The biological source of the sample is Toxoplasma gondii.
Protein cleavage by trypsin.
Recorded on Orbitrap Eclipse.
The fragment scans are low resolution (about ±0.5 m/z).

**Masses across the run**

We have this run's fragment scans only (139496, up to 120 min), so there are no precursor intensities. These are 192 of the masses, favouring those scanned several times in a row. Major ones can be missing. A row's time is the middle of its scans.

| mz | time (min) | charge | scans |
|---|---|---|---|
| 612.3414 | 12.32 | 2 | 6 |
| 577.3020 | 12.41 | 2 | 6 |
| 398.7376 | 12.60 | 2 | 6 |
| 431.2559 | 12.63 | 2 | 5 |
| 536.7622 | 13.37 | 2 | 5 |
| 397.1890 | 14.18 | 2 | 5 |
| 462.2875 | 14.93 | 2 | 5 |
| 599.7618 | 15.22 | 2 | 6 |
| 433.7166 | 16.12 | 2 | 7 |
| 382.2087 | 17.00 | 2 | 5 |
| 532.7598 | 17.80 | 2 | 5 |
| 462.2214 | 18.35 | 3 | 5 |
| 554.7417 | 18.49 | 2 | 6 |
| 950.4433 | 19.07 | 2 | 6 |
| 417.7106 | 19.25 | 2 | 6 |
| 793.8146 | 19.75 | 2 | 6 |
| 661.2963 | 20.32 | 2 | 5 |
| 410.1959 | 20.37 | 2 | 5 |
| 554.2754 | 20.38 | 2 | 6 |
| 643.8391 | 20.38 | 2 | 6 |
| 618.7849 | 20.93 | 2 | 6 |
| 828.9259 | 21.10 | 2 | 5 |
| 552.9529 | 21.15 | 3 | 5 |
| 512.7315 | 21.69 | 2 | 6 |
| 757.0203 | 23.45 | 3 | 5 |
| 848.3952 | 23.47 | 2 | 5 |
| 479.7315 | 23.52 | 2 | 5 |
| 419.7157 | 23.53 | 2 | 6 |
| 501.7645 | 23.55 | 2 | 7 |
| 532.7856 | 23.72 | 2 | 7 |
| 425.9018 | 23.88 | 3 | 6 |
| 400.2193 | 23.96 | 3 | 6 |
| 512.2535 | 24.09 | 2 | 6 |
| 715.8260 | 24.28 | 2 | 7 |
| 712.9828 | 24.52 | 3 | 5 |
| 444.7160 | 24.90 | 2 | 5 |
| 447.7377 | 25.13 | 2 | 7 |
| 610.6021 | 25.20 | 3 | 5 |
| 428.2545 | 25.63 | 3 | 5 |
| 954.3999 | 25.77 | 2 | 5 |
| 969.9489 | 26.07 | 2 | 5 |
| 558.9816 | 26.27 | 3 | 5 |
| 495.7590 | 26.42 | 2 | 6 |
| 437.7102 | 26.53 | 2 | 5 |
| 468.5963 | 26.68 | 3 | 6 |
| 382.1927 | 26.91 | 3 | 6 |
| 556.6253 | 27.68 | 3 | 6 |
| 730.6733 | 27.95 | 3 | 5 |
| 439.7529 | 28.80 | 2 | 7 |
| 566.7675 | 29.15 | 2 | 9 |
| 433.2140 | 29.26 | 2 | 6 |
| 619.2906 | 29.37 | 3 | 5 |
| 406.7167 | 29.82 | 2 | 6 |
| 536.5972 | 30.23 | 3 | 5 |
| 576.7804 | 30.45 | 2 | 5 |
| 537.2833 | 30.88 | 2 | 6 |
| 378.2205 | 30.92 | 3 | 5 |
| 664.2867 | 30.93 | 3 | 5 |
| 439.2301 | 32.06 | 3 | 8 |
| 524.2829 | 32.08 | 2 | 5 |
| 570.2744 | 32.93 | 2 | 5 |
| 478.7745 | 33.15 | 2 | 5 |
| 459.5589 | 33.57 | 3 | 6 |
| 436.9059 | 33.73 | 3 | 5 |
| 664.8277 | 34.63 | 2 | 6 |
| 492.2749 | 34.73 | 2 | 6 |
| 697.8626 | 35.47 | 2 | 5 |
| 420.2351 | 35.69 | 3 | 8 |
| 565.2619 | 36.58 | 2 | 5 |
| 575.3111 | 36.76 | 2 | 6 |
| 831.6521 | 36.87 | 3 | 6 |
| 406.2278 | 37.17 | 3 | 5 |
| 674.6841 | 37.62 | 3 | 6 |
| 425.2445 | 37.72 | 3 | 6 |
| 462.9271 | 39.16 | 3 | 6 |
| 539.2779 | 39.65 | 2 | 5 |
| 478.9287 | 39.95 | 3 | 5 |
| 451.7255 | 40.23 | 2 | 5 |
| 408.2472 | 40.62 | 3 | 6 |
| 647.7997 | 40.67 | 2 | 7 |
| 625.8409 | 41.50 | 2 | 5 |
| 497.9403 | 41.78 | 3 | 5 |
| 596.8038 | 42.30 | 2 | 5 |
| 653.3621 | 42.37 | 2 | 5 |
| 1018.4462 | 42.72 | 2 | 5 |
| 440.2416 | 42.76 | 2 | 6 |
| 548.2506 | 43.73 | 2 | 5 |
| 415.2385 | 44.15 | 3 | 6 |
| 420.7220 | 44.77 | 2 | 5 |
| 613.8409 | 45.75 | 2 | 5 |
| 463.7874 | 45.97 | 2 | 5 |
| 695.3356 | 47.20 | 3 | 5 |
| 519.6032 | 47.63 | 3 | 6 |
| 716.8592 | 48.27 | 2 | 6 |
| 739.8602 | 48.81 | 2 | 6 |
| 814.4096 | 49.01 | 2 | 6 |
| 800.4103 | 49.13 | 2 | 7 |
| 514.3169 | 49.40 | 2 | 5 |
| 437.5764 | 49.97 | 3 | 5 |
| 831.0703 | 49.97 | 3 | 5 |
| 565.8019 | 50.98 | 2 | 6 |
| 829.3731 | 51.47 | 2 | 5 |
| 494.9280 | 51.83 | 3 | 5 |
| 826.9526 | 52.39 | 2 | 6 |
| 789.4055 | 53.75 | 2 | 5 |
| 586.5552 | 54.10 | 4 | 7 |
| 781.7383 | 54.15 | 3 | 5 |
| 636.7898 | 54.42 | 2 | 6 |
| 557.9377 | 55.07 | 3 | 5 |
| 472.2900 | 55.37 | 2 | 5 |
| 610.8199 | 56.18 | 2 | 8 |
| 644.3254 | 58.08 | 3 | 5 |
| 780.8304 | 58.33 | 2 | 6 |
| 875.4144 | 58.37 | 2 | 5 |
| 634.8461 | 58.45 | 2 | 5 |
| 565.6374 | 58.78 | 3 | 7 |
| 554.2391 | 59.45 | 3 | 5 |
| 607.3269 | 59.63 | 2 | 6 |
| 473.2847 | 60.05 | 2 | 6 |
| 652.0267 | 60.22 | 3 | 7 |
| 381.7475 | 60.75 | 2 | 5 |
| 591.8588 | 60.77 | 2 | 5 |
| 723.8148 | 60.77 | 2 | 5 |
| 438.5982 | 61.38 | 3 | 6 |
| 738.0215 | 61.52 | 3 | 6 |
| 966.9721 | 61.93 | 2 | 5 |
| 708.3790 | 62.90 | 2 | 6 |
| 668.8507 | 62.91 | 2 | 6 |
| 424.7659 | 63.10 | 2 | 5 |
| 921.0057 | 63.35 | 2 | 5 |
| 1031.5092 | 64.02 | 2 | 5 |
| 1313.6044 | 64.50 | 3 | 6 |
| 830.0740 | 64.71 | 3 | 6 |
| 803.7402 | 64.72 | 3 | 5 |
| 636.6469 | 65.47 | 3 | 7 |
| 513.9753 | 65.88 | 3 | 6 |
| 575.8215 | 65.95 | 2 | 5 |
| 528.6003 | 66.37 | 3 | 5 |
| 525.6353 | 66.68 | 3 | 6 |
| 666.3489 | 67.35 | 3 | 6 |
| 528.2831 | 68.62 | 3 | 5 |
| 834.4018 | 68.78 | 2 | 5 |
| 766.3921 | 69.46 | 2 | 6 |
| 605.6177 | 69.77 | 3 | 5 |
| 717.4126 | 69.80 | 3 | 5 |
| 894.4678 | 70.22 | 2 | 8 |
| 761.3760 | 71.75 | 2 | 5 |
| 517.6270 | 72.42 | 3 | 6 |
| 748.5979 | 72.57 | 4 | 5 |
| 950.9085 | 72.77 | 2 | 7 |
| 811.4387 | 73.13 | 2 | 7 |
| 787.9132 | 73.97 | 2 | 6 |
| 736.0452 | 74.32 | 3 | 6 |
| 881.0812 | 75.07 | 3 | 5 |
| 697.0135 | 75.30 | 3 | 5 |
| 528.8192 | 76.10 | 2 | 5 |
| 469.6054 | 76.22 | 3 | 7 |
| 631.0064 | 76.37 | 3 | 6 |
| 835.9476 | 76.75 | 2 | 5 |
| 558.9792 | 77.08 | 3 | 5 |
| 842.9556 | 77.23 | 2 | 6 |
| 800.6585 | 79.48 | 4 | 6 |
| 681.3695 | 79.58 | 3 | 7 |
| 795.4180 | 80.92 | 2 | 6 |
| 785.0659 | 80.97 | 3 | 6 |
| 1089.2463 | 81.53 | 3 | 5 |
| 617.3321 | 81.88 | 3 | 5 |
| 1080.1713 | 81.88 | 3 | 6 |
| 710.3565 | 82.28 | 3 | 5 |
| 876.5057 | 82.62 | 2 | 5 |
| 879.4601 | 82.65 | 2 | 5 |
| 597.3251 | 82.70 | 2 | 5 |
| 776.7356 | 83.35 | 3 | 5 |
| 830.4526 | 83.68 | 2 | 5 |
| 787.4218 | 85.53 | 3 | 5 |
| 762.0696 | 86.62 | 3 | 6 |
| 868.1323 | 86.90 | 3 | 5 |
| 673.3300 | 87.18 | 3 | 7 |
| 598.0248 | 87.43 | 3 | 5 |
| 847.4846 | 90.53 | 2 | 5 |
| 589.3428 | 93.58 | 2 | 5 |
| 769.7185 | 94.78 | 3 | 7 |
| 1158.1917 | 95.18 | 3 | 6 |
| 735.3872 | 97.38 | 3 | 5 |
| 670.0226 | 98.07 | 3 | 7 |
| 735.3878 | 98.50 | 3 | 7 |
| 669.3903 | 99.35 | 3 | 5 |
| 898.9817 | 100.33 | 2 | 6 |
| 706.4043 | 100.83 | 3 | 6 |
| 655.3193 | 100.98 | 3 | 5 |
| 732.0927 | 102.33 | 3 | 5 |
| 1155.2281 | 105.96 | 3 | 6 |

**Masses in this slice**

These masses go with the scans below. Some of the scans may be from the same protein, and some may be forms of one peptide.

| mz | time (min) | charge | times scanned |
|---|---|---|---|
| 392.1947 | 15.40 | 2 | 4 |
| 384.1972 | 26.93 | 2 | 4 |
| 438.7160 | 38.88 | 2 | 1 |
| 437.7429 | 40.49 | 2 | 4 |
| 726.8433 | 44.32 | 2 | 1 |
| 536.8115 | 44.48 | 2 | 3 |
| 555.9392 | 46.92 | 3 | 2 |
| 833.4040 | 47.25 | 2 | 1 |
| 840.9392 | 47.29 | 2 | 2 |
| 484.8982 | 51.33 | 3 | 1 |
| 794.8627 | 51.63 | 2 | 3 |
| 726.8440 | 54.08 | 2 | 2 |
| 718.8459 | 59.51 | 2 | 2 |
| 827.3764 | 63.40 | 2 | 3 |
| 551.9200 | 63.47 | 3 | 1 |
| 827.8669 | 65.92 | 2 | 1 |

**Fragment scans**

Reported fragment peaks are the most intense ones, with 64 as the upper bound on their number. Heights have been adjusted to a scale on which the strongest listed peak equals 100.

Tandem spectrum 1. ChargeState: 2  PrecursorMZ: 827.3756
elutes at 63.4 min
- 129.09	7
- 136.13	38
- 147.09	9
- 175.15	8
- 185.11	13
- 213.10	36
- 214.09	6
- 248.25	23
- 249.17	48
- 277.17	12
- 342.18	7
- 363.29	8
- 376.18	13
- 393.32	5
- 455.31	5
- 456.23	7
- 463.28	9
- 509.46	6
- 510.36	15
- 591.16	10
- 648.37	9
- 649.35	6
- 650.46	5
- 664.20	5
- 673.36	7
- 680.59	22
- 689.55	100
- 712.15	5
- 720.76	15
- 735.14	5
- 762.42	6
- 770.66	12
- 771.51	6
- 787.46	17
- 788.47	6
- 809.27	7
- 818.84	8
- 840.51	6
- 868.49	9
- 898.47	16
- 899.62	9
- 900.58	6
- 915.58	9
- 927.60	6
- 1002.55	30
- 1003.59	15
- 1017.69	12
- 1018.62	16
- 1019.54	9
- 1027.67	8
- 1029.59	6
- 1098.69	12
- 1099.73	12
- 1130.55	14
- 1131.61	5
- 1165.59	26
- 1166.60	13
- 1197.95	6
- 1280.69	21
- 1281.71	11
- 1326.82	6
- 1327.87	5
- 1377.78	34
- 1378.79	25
Leading candidate: LYPDYSQNYFDTK
Confidence: very high, 99%
Close rivals: -
Peak annotations: 129.09 (y1-H2O); 136.13 (immonium Y); 147.09 (y1); 248.25 (y2); 249.17 (a2); 277.17 (b2); 363.29 (y3); 510.36 (y4); 673.36 (y5); 680.59 (y11-H2O++); 689.55 (y11++); 787.46 (y6); 788.47 (y6 13C); 898.47 (y7-NH3); 899.62 (y7-NH3 13C); 915.58 (y7); 1002.55 (y8); 1003.59 (y8 13C); 1165.59 (y9); 1166.60 (y9 13C); 1280.69 (y10); 1281.71 (y10 13C); 1377.78 (y11); 1378.79 (y11 13C)

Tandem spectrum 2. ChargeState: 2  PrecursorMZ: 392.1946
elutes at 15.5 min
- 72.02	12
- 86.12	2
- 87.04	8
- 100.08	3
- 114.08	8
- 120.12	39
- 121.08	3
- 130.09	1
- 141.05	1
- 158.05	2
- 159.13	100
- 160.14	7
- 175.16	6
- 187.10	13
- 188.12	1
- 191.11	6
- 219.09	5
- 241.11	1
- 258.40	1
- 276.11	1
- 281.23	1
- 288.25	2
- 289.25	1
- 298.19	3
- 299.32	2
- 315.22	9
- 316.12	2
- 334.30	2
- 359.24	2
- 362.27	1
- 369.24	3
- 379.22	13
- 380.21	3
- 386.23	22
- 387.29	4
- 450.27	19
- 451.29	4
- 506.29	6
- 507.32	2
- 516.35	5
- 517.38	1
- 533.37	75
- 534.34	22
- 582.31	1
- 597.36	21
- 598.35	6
Leading candidate: SVFAGM(+15.99)R
Confidence: very high, 98%
Close rivals: -
Peak annotations: 72.02 (immonium V); 120.12 (immonium F); 158.05 (y1-NH3); 159.13 (a2); 175.16 (y1); 187.10 (b2); 334.30 (b3); 379.22 (y3); 380.21 (y3 13C); 450.27 (y4); 451.29 (y4 13C); 597.36 (y5); 598.35 (y5 13C)

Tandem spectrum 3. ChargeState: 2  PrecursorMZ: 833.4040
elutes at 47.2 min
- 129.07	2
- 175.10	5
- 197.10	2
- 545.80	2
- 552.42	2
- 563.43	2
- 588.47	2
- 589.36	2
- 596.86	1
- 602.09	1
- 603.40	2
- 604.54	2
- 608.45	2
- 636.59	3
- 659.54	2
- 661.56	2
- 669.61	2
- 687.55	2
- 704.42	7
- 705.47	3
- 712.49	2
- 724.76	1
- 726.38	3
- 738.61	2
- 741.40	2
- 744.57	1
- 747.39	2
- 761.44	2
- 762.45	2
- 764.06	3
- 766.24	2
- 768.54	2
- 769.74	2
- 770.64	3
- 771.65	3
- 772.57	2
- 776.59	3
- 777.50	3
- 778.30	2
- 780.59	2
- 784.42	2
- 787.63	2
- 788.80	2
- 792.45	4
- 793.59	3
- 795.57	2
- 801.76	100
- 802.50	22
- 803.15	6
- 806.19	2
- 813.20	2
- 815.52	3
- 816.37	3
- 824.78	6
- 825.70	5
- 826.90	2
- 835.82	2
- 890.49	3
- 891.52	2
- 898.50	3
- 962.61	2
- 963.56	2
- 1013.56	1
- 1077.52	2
Leading candidate: GRVFEDADNVAM(+15.99)AVR
Confidence: high, 90%
Close rivals: -
Peak annotations: 175.10 (y1); 589.36 (b5); 704.42 (b6); 705.47 (b6 13C); 776.59 (y7); 890.49 (b8); 962.61 (y9); 963.56 (y9 13C)

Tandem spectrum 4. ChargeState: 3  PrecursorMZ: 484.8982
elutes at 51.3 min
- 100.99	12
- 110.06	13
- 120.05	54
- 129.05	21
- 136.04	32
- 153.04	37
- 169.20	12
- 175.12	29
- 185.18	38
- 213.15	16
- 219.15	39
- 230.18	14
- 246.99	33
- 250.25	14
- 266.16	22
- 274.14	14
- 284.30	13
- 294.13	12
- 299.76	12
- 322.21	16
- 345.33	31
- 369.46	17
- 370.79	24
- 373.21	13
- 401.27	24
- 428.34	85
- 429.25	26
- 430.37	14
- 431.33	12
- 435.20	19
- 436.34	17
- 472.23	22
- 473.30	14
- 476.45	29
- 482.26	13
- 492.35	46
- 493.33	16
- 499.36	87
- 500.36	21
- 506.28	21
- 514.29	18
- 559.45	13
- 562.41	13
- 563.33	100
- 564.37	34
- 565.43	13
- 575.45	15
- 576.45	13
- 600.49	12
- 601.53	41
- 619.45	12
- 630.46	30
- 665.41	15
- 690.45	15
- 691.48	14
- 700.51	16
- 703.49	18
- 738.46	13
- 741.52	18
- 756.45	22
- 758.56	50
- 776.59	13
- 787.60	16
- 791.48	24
Leading candidate: VFEDADNVAM(+15.99)AVR
Confidence: very high, 99%
Close rivals: -
Peak annotations: 120.05 (immonium F); 175.12 (y1); 219.15 (a2); 246.99 (b2 or y4++); 274.14 (y2); 345.33 (y3); 492.35 (y4); 493.33 (y4 13C); 562.41 (b5); 563.33 (y5); 564.37 (y5 13C); 776.59 (y7); 791.48 (b7)

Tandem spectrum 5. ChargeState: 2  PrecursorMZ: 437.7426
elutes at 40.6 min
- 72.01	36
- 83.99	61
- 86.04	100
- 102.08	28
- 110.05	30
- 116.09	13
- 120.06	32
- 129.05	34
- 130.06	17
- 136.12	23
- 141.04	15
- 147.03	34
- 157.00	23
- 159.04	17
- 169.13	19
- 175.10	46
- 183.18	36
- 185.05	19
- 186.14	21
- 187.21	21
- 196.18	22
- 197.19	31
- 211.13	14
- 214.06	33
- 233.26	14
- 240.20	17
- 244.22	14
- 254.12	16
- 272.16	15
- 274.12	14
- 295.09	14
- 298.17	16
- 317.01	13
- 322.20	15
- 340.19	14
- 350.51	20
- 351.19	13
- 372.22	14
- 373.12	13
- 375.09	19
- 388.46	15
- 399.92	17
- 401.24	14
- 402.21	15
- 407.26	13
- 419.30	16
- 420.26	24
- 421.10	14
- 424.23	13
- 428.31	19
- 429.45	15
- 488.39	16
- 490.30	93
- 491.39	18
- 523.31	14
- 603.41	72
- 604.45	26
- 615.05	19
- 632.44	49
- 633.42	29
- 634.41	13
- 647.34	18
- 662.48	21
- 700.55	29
Leading candidate: SSPLAFPR
Confidence: very high, 98%
Close rivals: -
Peak annotations: 86.04 (immonium L/I); 120.06 (immonium F); 147.03 (a2); 175.10 (y1 or b2); 244.22 (a3); 254.12 (b3-H2O or y2-H2O); 272.16 (b3 or y2); 401.24 (y3-H2O); 402.21 (y3-NH3); 419.30 (y3); 490.30 (y4); 491.39 (y4 13C); 603.41 (y5); 604.45 (y5 13C); 700.55 (y6 or b7)

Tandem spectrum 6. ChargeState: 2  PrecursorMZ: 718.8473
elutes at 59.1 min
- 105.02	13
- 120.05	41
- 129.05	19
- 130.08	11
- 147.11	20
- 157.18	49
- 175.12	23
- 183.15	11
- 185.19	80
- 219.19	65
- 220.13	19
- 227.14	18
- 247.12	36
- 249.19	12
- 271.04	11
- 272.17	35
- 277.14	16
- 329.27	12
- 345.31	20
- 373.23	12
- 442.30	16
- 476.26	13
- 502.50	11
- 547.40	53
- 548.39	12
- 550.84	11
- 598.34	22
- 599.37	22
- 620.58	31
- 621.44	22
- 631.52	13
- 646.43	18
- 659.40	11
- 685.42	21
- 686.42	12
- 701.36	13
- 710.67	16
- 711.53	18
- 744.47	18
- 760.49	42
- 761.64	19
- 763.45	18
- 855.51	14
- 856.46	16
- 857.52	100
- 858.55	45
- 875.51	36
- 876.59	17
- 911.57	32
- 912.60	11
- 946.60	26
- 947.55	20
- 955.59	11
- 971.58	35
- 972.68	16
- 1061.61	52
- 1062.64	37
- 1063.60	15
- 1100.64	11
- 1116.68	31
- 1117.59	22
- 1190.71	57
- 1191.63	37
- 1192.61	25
Against scan 4, this peptide measures about 15.99 Da lighter. Shared peaks include that scan's y1 and y3. Moved by the same mass: that scan's y4 to 476.26, y5 to 547.40, y7 to 760.49.
Leading candidate: VFEDADNVAMAVR
Confidence: very high, 99%
Close rivals: -
Peak annotations: 120.05 (immonium F); 157.18 (y1-H2O); 175.12 (y1); 219.19 (a2); 247.12 (b2); 345.31 (y3); 476.26 (y4); 547.40 (y5); 548.39 (y5 13C); 646.43 (y6); 659.40 (b6-H2O); 760.49 (y7); 761.64 (y7 13C); 763.45 (a7); 875.51 (y8); 876.59 (y8 13C); 946.60 (y9); 1061.61 (y10); 1062.64 (y10 13C); 1190.71 (y11); 1191.63 (y11 13C)

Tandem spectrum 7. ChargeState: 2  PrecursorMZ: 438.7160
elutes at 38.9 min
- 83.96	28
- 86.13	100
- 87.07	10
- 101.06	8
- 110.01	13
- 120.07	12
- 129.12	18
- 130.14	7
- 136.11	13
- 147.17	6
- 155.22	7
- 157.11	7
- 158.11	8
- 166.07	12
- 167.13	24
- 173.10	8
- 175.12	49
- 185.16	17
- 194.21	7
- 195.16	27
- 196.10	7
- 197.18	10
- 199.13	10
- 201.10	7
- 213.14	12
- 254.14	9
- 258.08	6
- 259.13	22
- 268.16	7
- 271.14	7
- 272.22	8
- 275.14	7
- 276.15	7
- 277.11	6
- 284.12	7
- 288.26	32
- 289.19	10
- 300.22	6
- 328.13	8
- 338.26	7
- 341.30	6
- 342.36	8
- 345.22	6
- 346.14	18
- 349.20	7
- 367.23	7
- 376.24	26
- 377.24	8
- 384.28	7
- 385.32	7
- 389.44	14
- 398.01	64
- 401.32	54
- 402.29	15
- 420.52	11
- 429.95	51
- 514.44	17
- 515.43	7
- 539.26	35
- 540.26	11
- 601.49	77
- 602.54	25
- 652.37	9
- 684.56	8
Leading candidate: unassigned

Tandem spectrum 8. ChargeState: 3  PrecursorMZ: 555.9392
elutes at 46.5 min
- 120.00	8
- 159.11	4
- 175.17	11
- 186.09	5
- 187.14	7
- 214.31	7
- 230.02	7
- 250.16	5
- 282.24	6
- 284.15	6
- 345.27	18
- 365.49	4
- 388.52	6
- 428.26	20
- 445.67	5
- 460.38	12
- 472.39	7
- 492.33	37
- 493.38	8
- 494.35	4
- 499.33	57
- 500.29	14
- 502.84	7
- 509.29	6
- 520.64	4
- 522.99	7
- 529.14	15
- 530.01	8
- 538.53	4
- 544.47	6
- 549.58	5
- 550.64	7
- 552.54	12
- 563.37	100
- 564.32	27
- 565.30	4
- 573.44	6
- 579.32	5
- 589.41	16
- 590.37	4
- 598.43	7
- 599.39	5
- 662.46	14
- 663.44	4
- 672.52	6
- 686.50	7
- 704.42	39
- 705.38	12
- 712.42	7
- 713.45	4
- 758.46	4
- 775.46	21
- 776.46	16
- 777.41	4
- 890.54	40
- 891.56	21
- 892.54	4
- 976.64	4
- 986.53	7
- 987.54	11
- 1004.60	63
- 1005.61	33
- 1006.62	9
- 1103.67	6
The same neutral mass as scan 3, in a different charge state. The peaks in common include scan 3's b5, b6, b8 and y1.
Leading candidate: GRVFEDADNVAM(+15.99)AVR
Confidence: very high, 99%
Close rivals: -
Peak annotations: 175.17 (y1); 214.31 (b2); 282.24 (y5++); 345.27 (y3); 460.38 (b4); 492.33 (y4); 493.38 (y4 13C); 502.84 (b9++); 552.54 (b10++); 563.37 (y5); 564.32 (y5 13C); 589.41 (b5); 590.37 (b5 13C); 662.46 (y6); 663.44 (y6 13C); 686.50 (b6-H2O); 704.42 (b6); 705.38 (b6 13C); 775.46 (b7); 890.54 (b8); 986.53 (b9-H2O); 987.54 (b9-NH3); 1004.60 (b9); 1005.61 (b9 13C); 1103.67 (b10)

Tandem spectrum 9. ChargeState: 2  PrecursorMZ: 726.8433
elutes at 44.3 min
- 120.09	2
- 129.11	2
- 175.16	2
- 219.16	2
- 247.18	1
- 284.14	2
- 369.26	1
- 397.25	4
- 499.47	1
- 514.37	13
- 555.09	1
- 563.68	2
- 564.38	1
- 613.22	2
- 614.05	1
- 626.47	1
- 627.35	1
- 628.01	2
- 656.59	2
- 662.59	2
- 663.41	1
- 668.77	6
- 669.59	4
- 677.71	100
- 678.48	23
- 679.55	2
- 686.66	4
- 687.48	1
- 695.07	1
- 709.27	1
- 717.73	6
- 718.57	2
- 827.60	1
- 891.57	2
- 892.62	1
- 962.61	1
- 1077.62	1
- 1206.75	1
Leading candidate: VFEDADNVAM(+15.99)AVR
Confidence: very high, 99%
Close rivals: -
Peak annotations: 175.16 (y1); 219.16 (a2); 563.68 (y5); 677.71 (y12++)

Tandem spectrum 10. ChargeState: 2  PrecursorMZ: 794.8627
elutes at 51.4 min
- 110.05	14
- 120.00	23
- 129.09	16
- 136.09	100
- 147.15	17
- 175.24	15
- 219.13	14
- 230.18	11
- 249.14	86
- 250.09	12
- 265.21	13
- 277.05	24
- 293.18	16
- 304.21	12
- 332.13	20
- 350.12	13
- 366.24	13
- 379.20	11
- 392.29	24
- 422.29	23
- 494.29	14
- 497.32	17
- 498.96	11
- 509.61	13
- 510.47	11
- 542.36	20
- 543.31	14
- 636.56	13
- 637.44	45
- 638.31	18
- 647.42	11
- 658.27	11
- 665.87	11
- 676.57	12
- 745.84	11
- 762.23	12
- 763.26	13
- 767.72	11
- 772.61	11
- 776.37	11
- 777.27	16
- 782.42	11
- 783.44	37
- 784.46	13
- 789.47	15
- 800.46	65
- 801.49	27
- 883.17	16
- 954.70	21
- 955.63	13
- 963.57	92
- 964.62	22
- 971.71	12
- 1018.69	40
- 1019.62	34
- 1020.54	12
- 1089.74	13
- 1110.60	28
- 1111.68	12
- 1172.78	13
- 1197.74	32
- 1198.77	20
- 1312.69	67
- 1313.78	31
Leading candidate: LYDSFYYSQSSTK
Confidence: very high, 99%
Close rivals: -
Peak annotations: 136.09 (immonium Y); 147.15 (y1); 249.14 (a2); 392.29 (b3); 422.29 (y4); 637.44 (y6); 638.31 (y6 13C); 782.42 (y7-H2O); 783.44 (y7-NH3); 784.46 (y7-NH3 13C); 789.47 (b6); 800.46 (y7); 801.49 (y7 13C); 963.57 (y8); 964.62 (y8 13C); 1110.60 (y9); 1111.68 (y9 13C); 1197.74 (y10); 1198.77 (y10 13C); 1312.69 (y11); 1313.78 (y11 13C)

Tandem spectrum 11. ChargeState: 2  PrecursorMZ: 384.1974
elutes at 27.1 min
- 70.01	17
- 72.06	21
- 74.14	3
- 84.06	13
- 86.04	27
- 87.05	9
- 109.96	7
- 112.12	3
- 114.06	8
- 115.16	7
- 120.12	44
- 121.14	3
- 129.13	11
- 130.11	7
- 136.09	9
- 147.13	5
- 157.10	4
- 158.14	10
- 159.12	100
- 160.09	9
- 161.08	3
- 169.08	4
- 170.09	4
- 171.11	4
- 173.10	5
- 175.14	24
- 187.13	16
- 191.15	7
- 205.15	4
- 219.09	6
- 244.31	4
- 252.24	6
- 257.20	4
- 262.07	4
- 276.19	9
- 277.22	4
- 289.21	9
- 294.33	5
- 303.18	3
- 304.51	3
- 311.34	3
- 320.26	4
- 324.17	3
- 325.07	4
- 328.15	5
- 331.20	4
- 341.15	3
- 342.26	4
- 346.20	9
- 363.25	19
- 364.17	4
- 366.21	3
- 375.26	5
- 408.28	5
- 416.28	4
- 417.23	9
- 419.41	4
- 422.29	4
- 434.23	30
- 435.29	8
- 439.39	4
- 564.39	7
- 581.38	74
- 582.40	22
Relative to scan 2, the neutral mass is about 15.99 Da lighter. Shared peaks include that scan's b2 and y1. Moved by the same mass: scan 2's y3 to 363.25, y4 to 434.23, y5 to 581.38.
Leading candidate: SVFAGMR
Confidence: very high, 98%
Close rivals: -
Peak annotations: 72.06 (immonium V); 120.12 (immonium F); 157.10 (y1-H2O); 158.14 (y1-NH3); 159.12 (a2); 169.08 (b2-H2O); 175.14 (y1); 187.13 (b2); 289.21 (y2-NH3); 346.20 (y3-NH3); 363.25 (y3); 364.17 (y3 13C); 417.23 (y4-NH3); 434.23 (y4); 435.29 (y4 13C); 581.38 (y5); 582.40 (y5 13C)

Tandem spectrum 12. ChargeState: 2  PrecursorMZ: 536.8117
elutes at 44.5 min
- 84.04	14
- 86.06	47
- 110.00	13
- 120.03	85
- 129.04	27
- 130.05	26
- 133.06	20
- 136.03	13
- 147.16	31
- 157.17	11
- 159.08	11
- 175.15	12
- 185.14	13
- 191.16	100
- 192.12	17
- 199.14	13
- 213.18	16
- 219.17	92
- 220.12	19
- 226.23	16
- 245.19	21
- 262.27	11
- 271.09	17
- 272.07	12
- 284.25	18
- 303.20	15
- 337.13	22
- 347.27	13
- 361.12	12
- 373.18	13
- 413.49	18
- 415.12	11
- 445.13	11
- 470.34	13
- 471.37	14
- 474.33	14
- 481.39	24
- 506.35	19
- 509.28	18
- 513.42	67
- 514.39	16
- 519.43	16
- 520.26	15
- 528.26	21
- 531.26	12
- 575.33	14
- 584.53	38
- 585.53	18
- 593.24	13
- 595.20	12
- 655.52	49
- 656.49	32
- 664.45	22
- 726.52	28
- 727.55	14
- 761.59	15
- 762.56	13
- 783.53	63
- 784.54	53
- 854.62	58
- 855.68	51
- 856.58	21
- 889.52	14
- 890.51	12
Leading candidate: AFAGAAAPLGVK
Confidence: very high, 99%
Close rivals: -
Peak annotations: 86.06 (immonium L/I); 120.03 (immonium F); 147.16 (y1); 191.16 (a2); 219.17 (b2); 262.27 (a3); 303.20 (y3); 347.27 (b4); 471.37 (b6-H2O); 513.42 (y5); 514.39 (y5 13C); 584.53 (y6); 585.53 (y6 13C); 655.52 (y7); 726.52 (y8); 727.55 (y8 13C); 783.53 (y9); 854.62 (y10)

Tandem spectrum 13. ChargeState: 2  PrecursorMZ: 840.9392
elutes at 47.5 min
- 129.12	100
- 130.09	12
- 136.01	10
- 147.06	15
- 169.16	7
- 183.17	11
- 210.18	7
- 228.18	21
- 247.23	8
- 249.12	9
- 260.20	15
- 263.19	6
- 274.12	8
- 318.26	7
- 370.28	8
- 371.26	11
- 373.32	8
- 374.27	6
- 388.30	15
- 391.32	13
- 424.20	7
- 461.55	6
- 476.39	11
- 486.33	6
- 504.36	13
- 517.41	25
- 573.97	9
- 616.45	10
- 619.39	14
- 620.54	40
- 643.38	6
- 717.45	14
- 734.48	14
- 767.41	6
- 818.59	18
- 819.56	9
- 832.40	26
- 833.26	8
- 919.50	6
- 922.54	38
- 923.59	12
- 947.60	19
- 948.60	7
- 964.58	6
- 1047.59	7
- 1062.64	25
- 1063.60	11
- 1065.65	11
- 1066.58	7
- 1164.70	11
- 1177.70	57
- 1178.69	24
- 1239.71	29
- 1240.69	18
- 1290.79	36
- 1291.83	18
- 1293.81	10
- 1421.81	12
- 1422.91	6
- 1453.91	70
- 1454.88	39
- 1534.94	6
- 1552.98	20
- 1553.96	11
Leading candidate: KVYLDDETTVEQLK
Confidence: very high, 99%
Close rivals: -
Peak annotations: 129.12 (y1-H2O); 136.01 (immonium Y); 147.06 (y1); 210.18 (b2-H2O); 228.18 (b2); 260.20 (y2); 370.28 (y3-H2O); 371.26 (y3-NH3); 373.32 (b3-H2O); 388.30 (y3); 391.32 (b3); 476.39 (a4); 486.33 (b4-H2O); 504.36 (b4); 517.41 (y4); 616.45 (y5); 619.39 (b5); 717.45 (y6 or b6-NH3); 734.48 (b6); 818.59 (y7); 819.56 (y7 13C); 947.60 (y8); 948.60 (y8 13C); 964.58 (b8); 1047.59 (b9-H2O); 1062.64 (y9); 1063.60 (y9 13C); 1065.65 (b9); 1066.58 (b9 13C); 1164.70 (b10); 1177.70 (y10); 1178.69 (y10 13C); 1290.79 (y11); 1291.83 (y11 13C); 1293.81 (b11); 1421.81 (b12); 1422.91 (b12 13C); 1453.91 (y12); 1454.88 (y12 13C); 1552.98 (y13); 1553.96 (y13 13C)

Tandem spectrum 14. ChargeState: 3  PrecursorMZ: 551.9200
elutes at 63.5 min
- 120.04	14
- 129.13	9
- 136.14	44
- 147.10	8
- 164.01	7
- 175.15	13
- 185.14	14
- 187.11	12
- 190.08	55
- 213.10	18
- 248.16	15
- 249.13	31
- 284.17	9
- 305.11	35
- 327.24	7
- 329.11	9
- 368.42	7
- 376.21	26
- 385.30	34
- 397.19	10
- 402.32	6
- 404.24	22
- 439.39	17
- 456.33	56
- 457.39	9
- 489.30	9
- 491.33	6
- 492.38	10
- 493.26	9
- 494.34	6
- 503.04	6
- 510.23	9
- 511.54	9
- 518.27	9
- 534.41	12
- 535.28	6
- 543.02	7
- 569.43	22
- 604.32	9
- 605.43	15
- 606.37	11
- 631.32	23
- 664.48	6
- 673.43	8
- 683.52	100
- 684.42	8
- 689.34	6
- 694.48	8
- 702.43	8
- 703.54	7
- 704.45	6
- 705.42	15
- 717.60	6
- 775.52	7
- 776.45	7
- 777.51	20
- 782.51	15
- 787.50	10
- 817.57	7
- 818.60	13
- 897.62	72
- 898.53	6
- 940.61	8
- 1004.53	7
The same neutral mass as scan 1, in a different charge state and at about the same time. Recurring here: that scan's y1, y2, y4, y5, y6 and y11++.
Leading candidate: LYPDYSQNYFDTK
Confidence: very high, 99%
Close rivals: -
Peak annotations: 120.04 (immonium F); 129.13 (y1-H2O); 136.14 (immonium Y); 147.10 (y1); 248.16 (y2); 249.13 (a2); 385.30 (y6-H2O++); 489.30 (b4); 491.33 (b8++); 510.23 (y4); 673.43 (y5); 689.34 (y11++); 787.50 (y6)

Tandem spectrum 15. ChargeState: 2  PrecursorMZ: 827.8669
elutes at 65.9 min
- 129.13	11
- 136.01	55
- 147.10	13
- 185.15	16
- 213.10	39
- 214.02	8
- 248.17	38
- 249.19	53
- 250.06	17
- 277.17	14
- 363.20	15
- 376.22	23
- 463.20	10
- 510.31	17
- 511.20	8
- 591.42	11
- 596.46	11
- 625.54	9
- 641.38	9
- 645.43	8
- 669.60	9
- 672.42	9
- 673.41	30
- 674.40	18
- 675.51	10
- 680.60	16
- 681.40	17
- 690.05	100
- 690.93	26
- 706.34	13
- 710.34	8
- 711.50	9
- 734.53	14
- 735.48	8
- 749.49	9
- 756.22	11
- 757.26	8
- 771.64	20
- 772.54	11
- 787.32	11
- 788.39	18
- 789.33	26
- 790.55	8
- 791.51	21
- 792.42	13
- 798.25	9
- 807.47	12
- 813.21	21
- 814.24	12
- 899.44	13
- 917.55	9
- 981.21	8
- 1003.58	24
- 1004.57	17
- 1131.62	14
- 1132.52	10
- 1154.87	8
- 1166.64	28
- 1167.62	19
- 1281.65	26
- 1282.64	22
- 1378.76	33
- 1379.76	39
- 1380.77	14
Compared with scan 14, this peptide measures about 0.98 Da heavier. Recurring here: that scan's y1, y2, y4 and y5.
Leading candidate: LYPDYSQN(+0.98)YFDTK
Confidence: high, 85%
Close rivals: LYPDYSQ(+0.98)NYFDTK, very low, 5%
Peak annotations (top candidate): 129.13 (y1-H2O); 136.01 (immonium Y); 147.10 (y1); 248.17 (y2); 249.19 (a2); 277.17 (b2); 363.20 (y3); 510.31 (y4); 641.38 (y10++); 673.41 (y5); 674.40 (y5 13C); 690.05 (y11++); 771.64 (y12++); 788.39 (y6); 899.44 (y7-NH3); 1003.58 (y8); 1004.57 (y8 13C); 1166.64 (y9); 1167.62 (y9 13C); 1281.65 (y10); 1282.64 (y10 13C); 1378.76 (y11)

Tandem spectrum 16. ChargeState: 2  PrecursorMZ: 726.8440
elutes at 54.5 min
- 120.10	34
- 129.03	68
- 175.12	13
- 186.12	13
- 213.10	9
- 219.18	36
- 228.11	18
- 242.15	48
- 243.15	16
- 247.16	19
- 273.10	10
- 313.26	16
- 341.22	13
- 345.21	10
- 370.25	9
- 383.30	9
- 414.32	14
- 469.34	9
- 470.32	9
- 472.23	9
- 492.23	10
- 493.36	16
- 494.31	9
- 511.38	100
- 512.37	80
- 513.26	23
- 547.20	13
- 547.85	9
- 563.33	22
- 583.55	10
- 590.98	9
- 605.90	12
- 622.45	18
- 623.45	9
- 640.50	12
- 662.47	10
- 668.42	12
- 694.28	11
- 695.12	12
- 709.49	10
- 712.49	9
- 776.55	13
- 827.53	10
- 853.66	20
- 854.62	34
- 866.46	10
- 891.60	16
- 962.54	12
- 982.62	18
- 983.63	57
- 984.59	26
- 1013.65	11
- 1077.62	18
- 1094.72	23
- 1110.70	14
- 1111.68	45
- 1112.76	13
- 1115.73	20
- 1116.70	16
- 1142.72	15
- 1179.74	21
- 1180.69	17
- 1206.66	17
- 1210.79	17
The same neutral mass as scan 4, at another charge, but 3 min later. Recurring here: scan 4's y1, y3, y4, y5 and y7.
Leading candidate: VFEDADNVAM(+15.99)AVR
Confidence: very high, 99%
Close rivals: -
Peak annotations: 120.10 (immonium F); 175.12 (y1); 219.18 (a2); 247.16 (b2); 345.21 (y3); 492.23 (y4); 563.33 (y5); 662.47 (y6); 776.55 (y7); 891.60 (y8); 962.54 (y9); 1077.62 (y10); 1179.74 (b11); 1180.69 (b11 13C); 1206.66 (y11)

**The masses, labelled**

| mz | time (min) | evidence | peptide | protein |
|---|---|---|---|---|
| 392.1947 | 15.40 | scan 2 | SVFAGM(+15.99)R | Uncharacterized protein (A0A125YTD8) |
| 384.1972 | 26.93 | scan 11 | SVFAGMR | Uncharacterized protein (A0A125YTD8) |
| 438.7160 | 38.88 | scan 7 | unknown | - |
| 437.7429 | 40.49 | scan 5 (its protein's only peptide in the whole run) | SSPLAFPR | Uncharacterized protein (A0A125YRX8) (rests on one peptide) |
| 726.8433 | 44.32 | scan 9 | VFEDADNVAM(+15.99)AVR | Uncharacterized protein (A0A125YTD8) |
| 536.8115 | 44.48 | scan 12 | AFAGAAAPLGVK | Uncharacterized protein (A0A125YTD8) |
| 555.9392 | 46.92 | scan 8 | GRVFEDADNVAM(+15.99)AVR | Uncharacterized protein (A0A125YTD8) |
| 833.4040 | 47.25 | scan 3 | GRVFEDADNVAM(+15.99)AVR | Uncharacterized protein (A0A125YTD8) |
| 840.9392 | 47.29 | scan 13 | KVYLDDETTVEQLK | Uncharacterized protein (A0A125YTD8) |
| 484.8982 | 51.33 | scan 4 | VFEDADNVAM(+15.99)AVR | Uncharacterized protein (A0A125YTD8) |
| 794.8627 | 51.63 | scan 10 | LYDSFYYSQSSTK | Uncharacterized protein (A0A125YTD8) |
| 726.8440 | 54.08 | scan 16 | VFEDADNVAM(+15.99)AVR | Uncharacterized protein (A0A125YTD8) |
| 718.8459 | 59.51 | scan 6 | VFEDADNVAMAVR | Uncharacterized protein (A0A125YTD8) |
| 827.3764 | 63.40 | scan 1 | LYPDYSQNYFDTK | Uncharacterized protein (A0A125YTD8) |
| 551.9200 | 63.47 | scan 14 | LYPDYSQNYFDTK | Uncharacterized protein (A0A125YTD8) |
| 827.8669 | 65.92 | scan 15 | LYPDYSQN(+0.98)YFDTK (site uncertain) | Uncharacterized protein (A0A125YTD8) |

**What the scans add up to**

- Scans 1, 2, 3, 4, 6, 8, 9, 10, 11, 12, 13, 14, 15 and 16: 7 peptides of Uncharacterized protein (TGME49_260180, A0A125YTD8). These scans cover residues 2-13, 16-22, 32-44, 77-89, 95-108 and 127-141 of its 157 residues.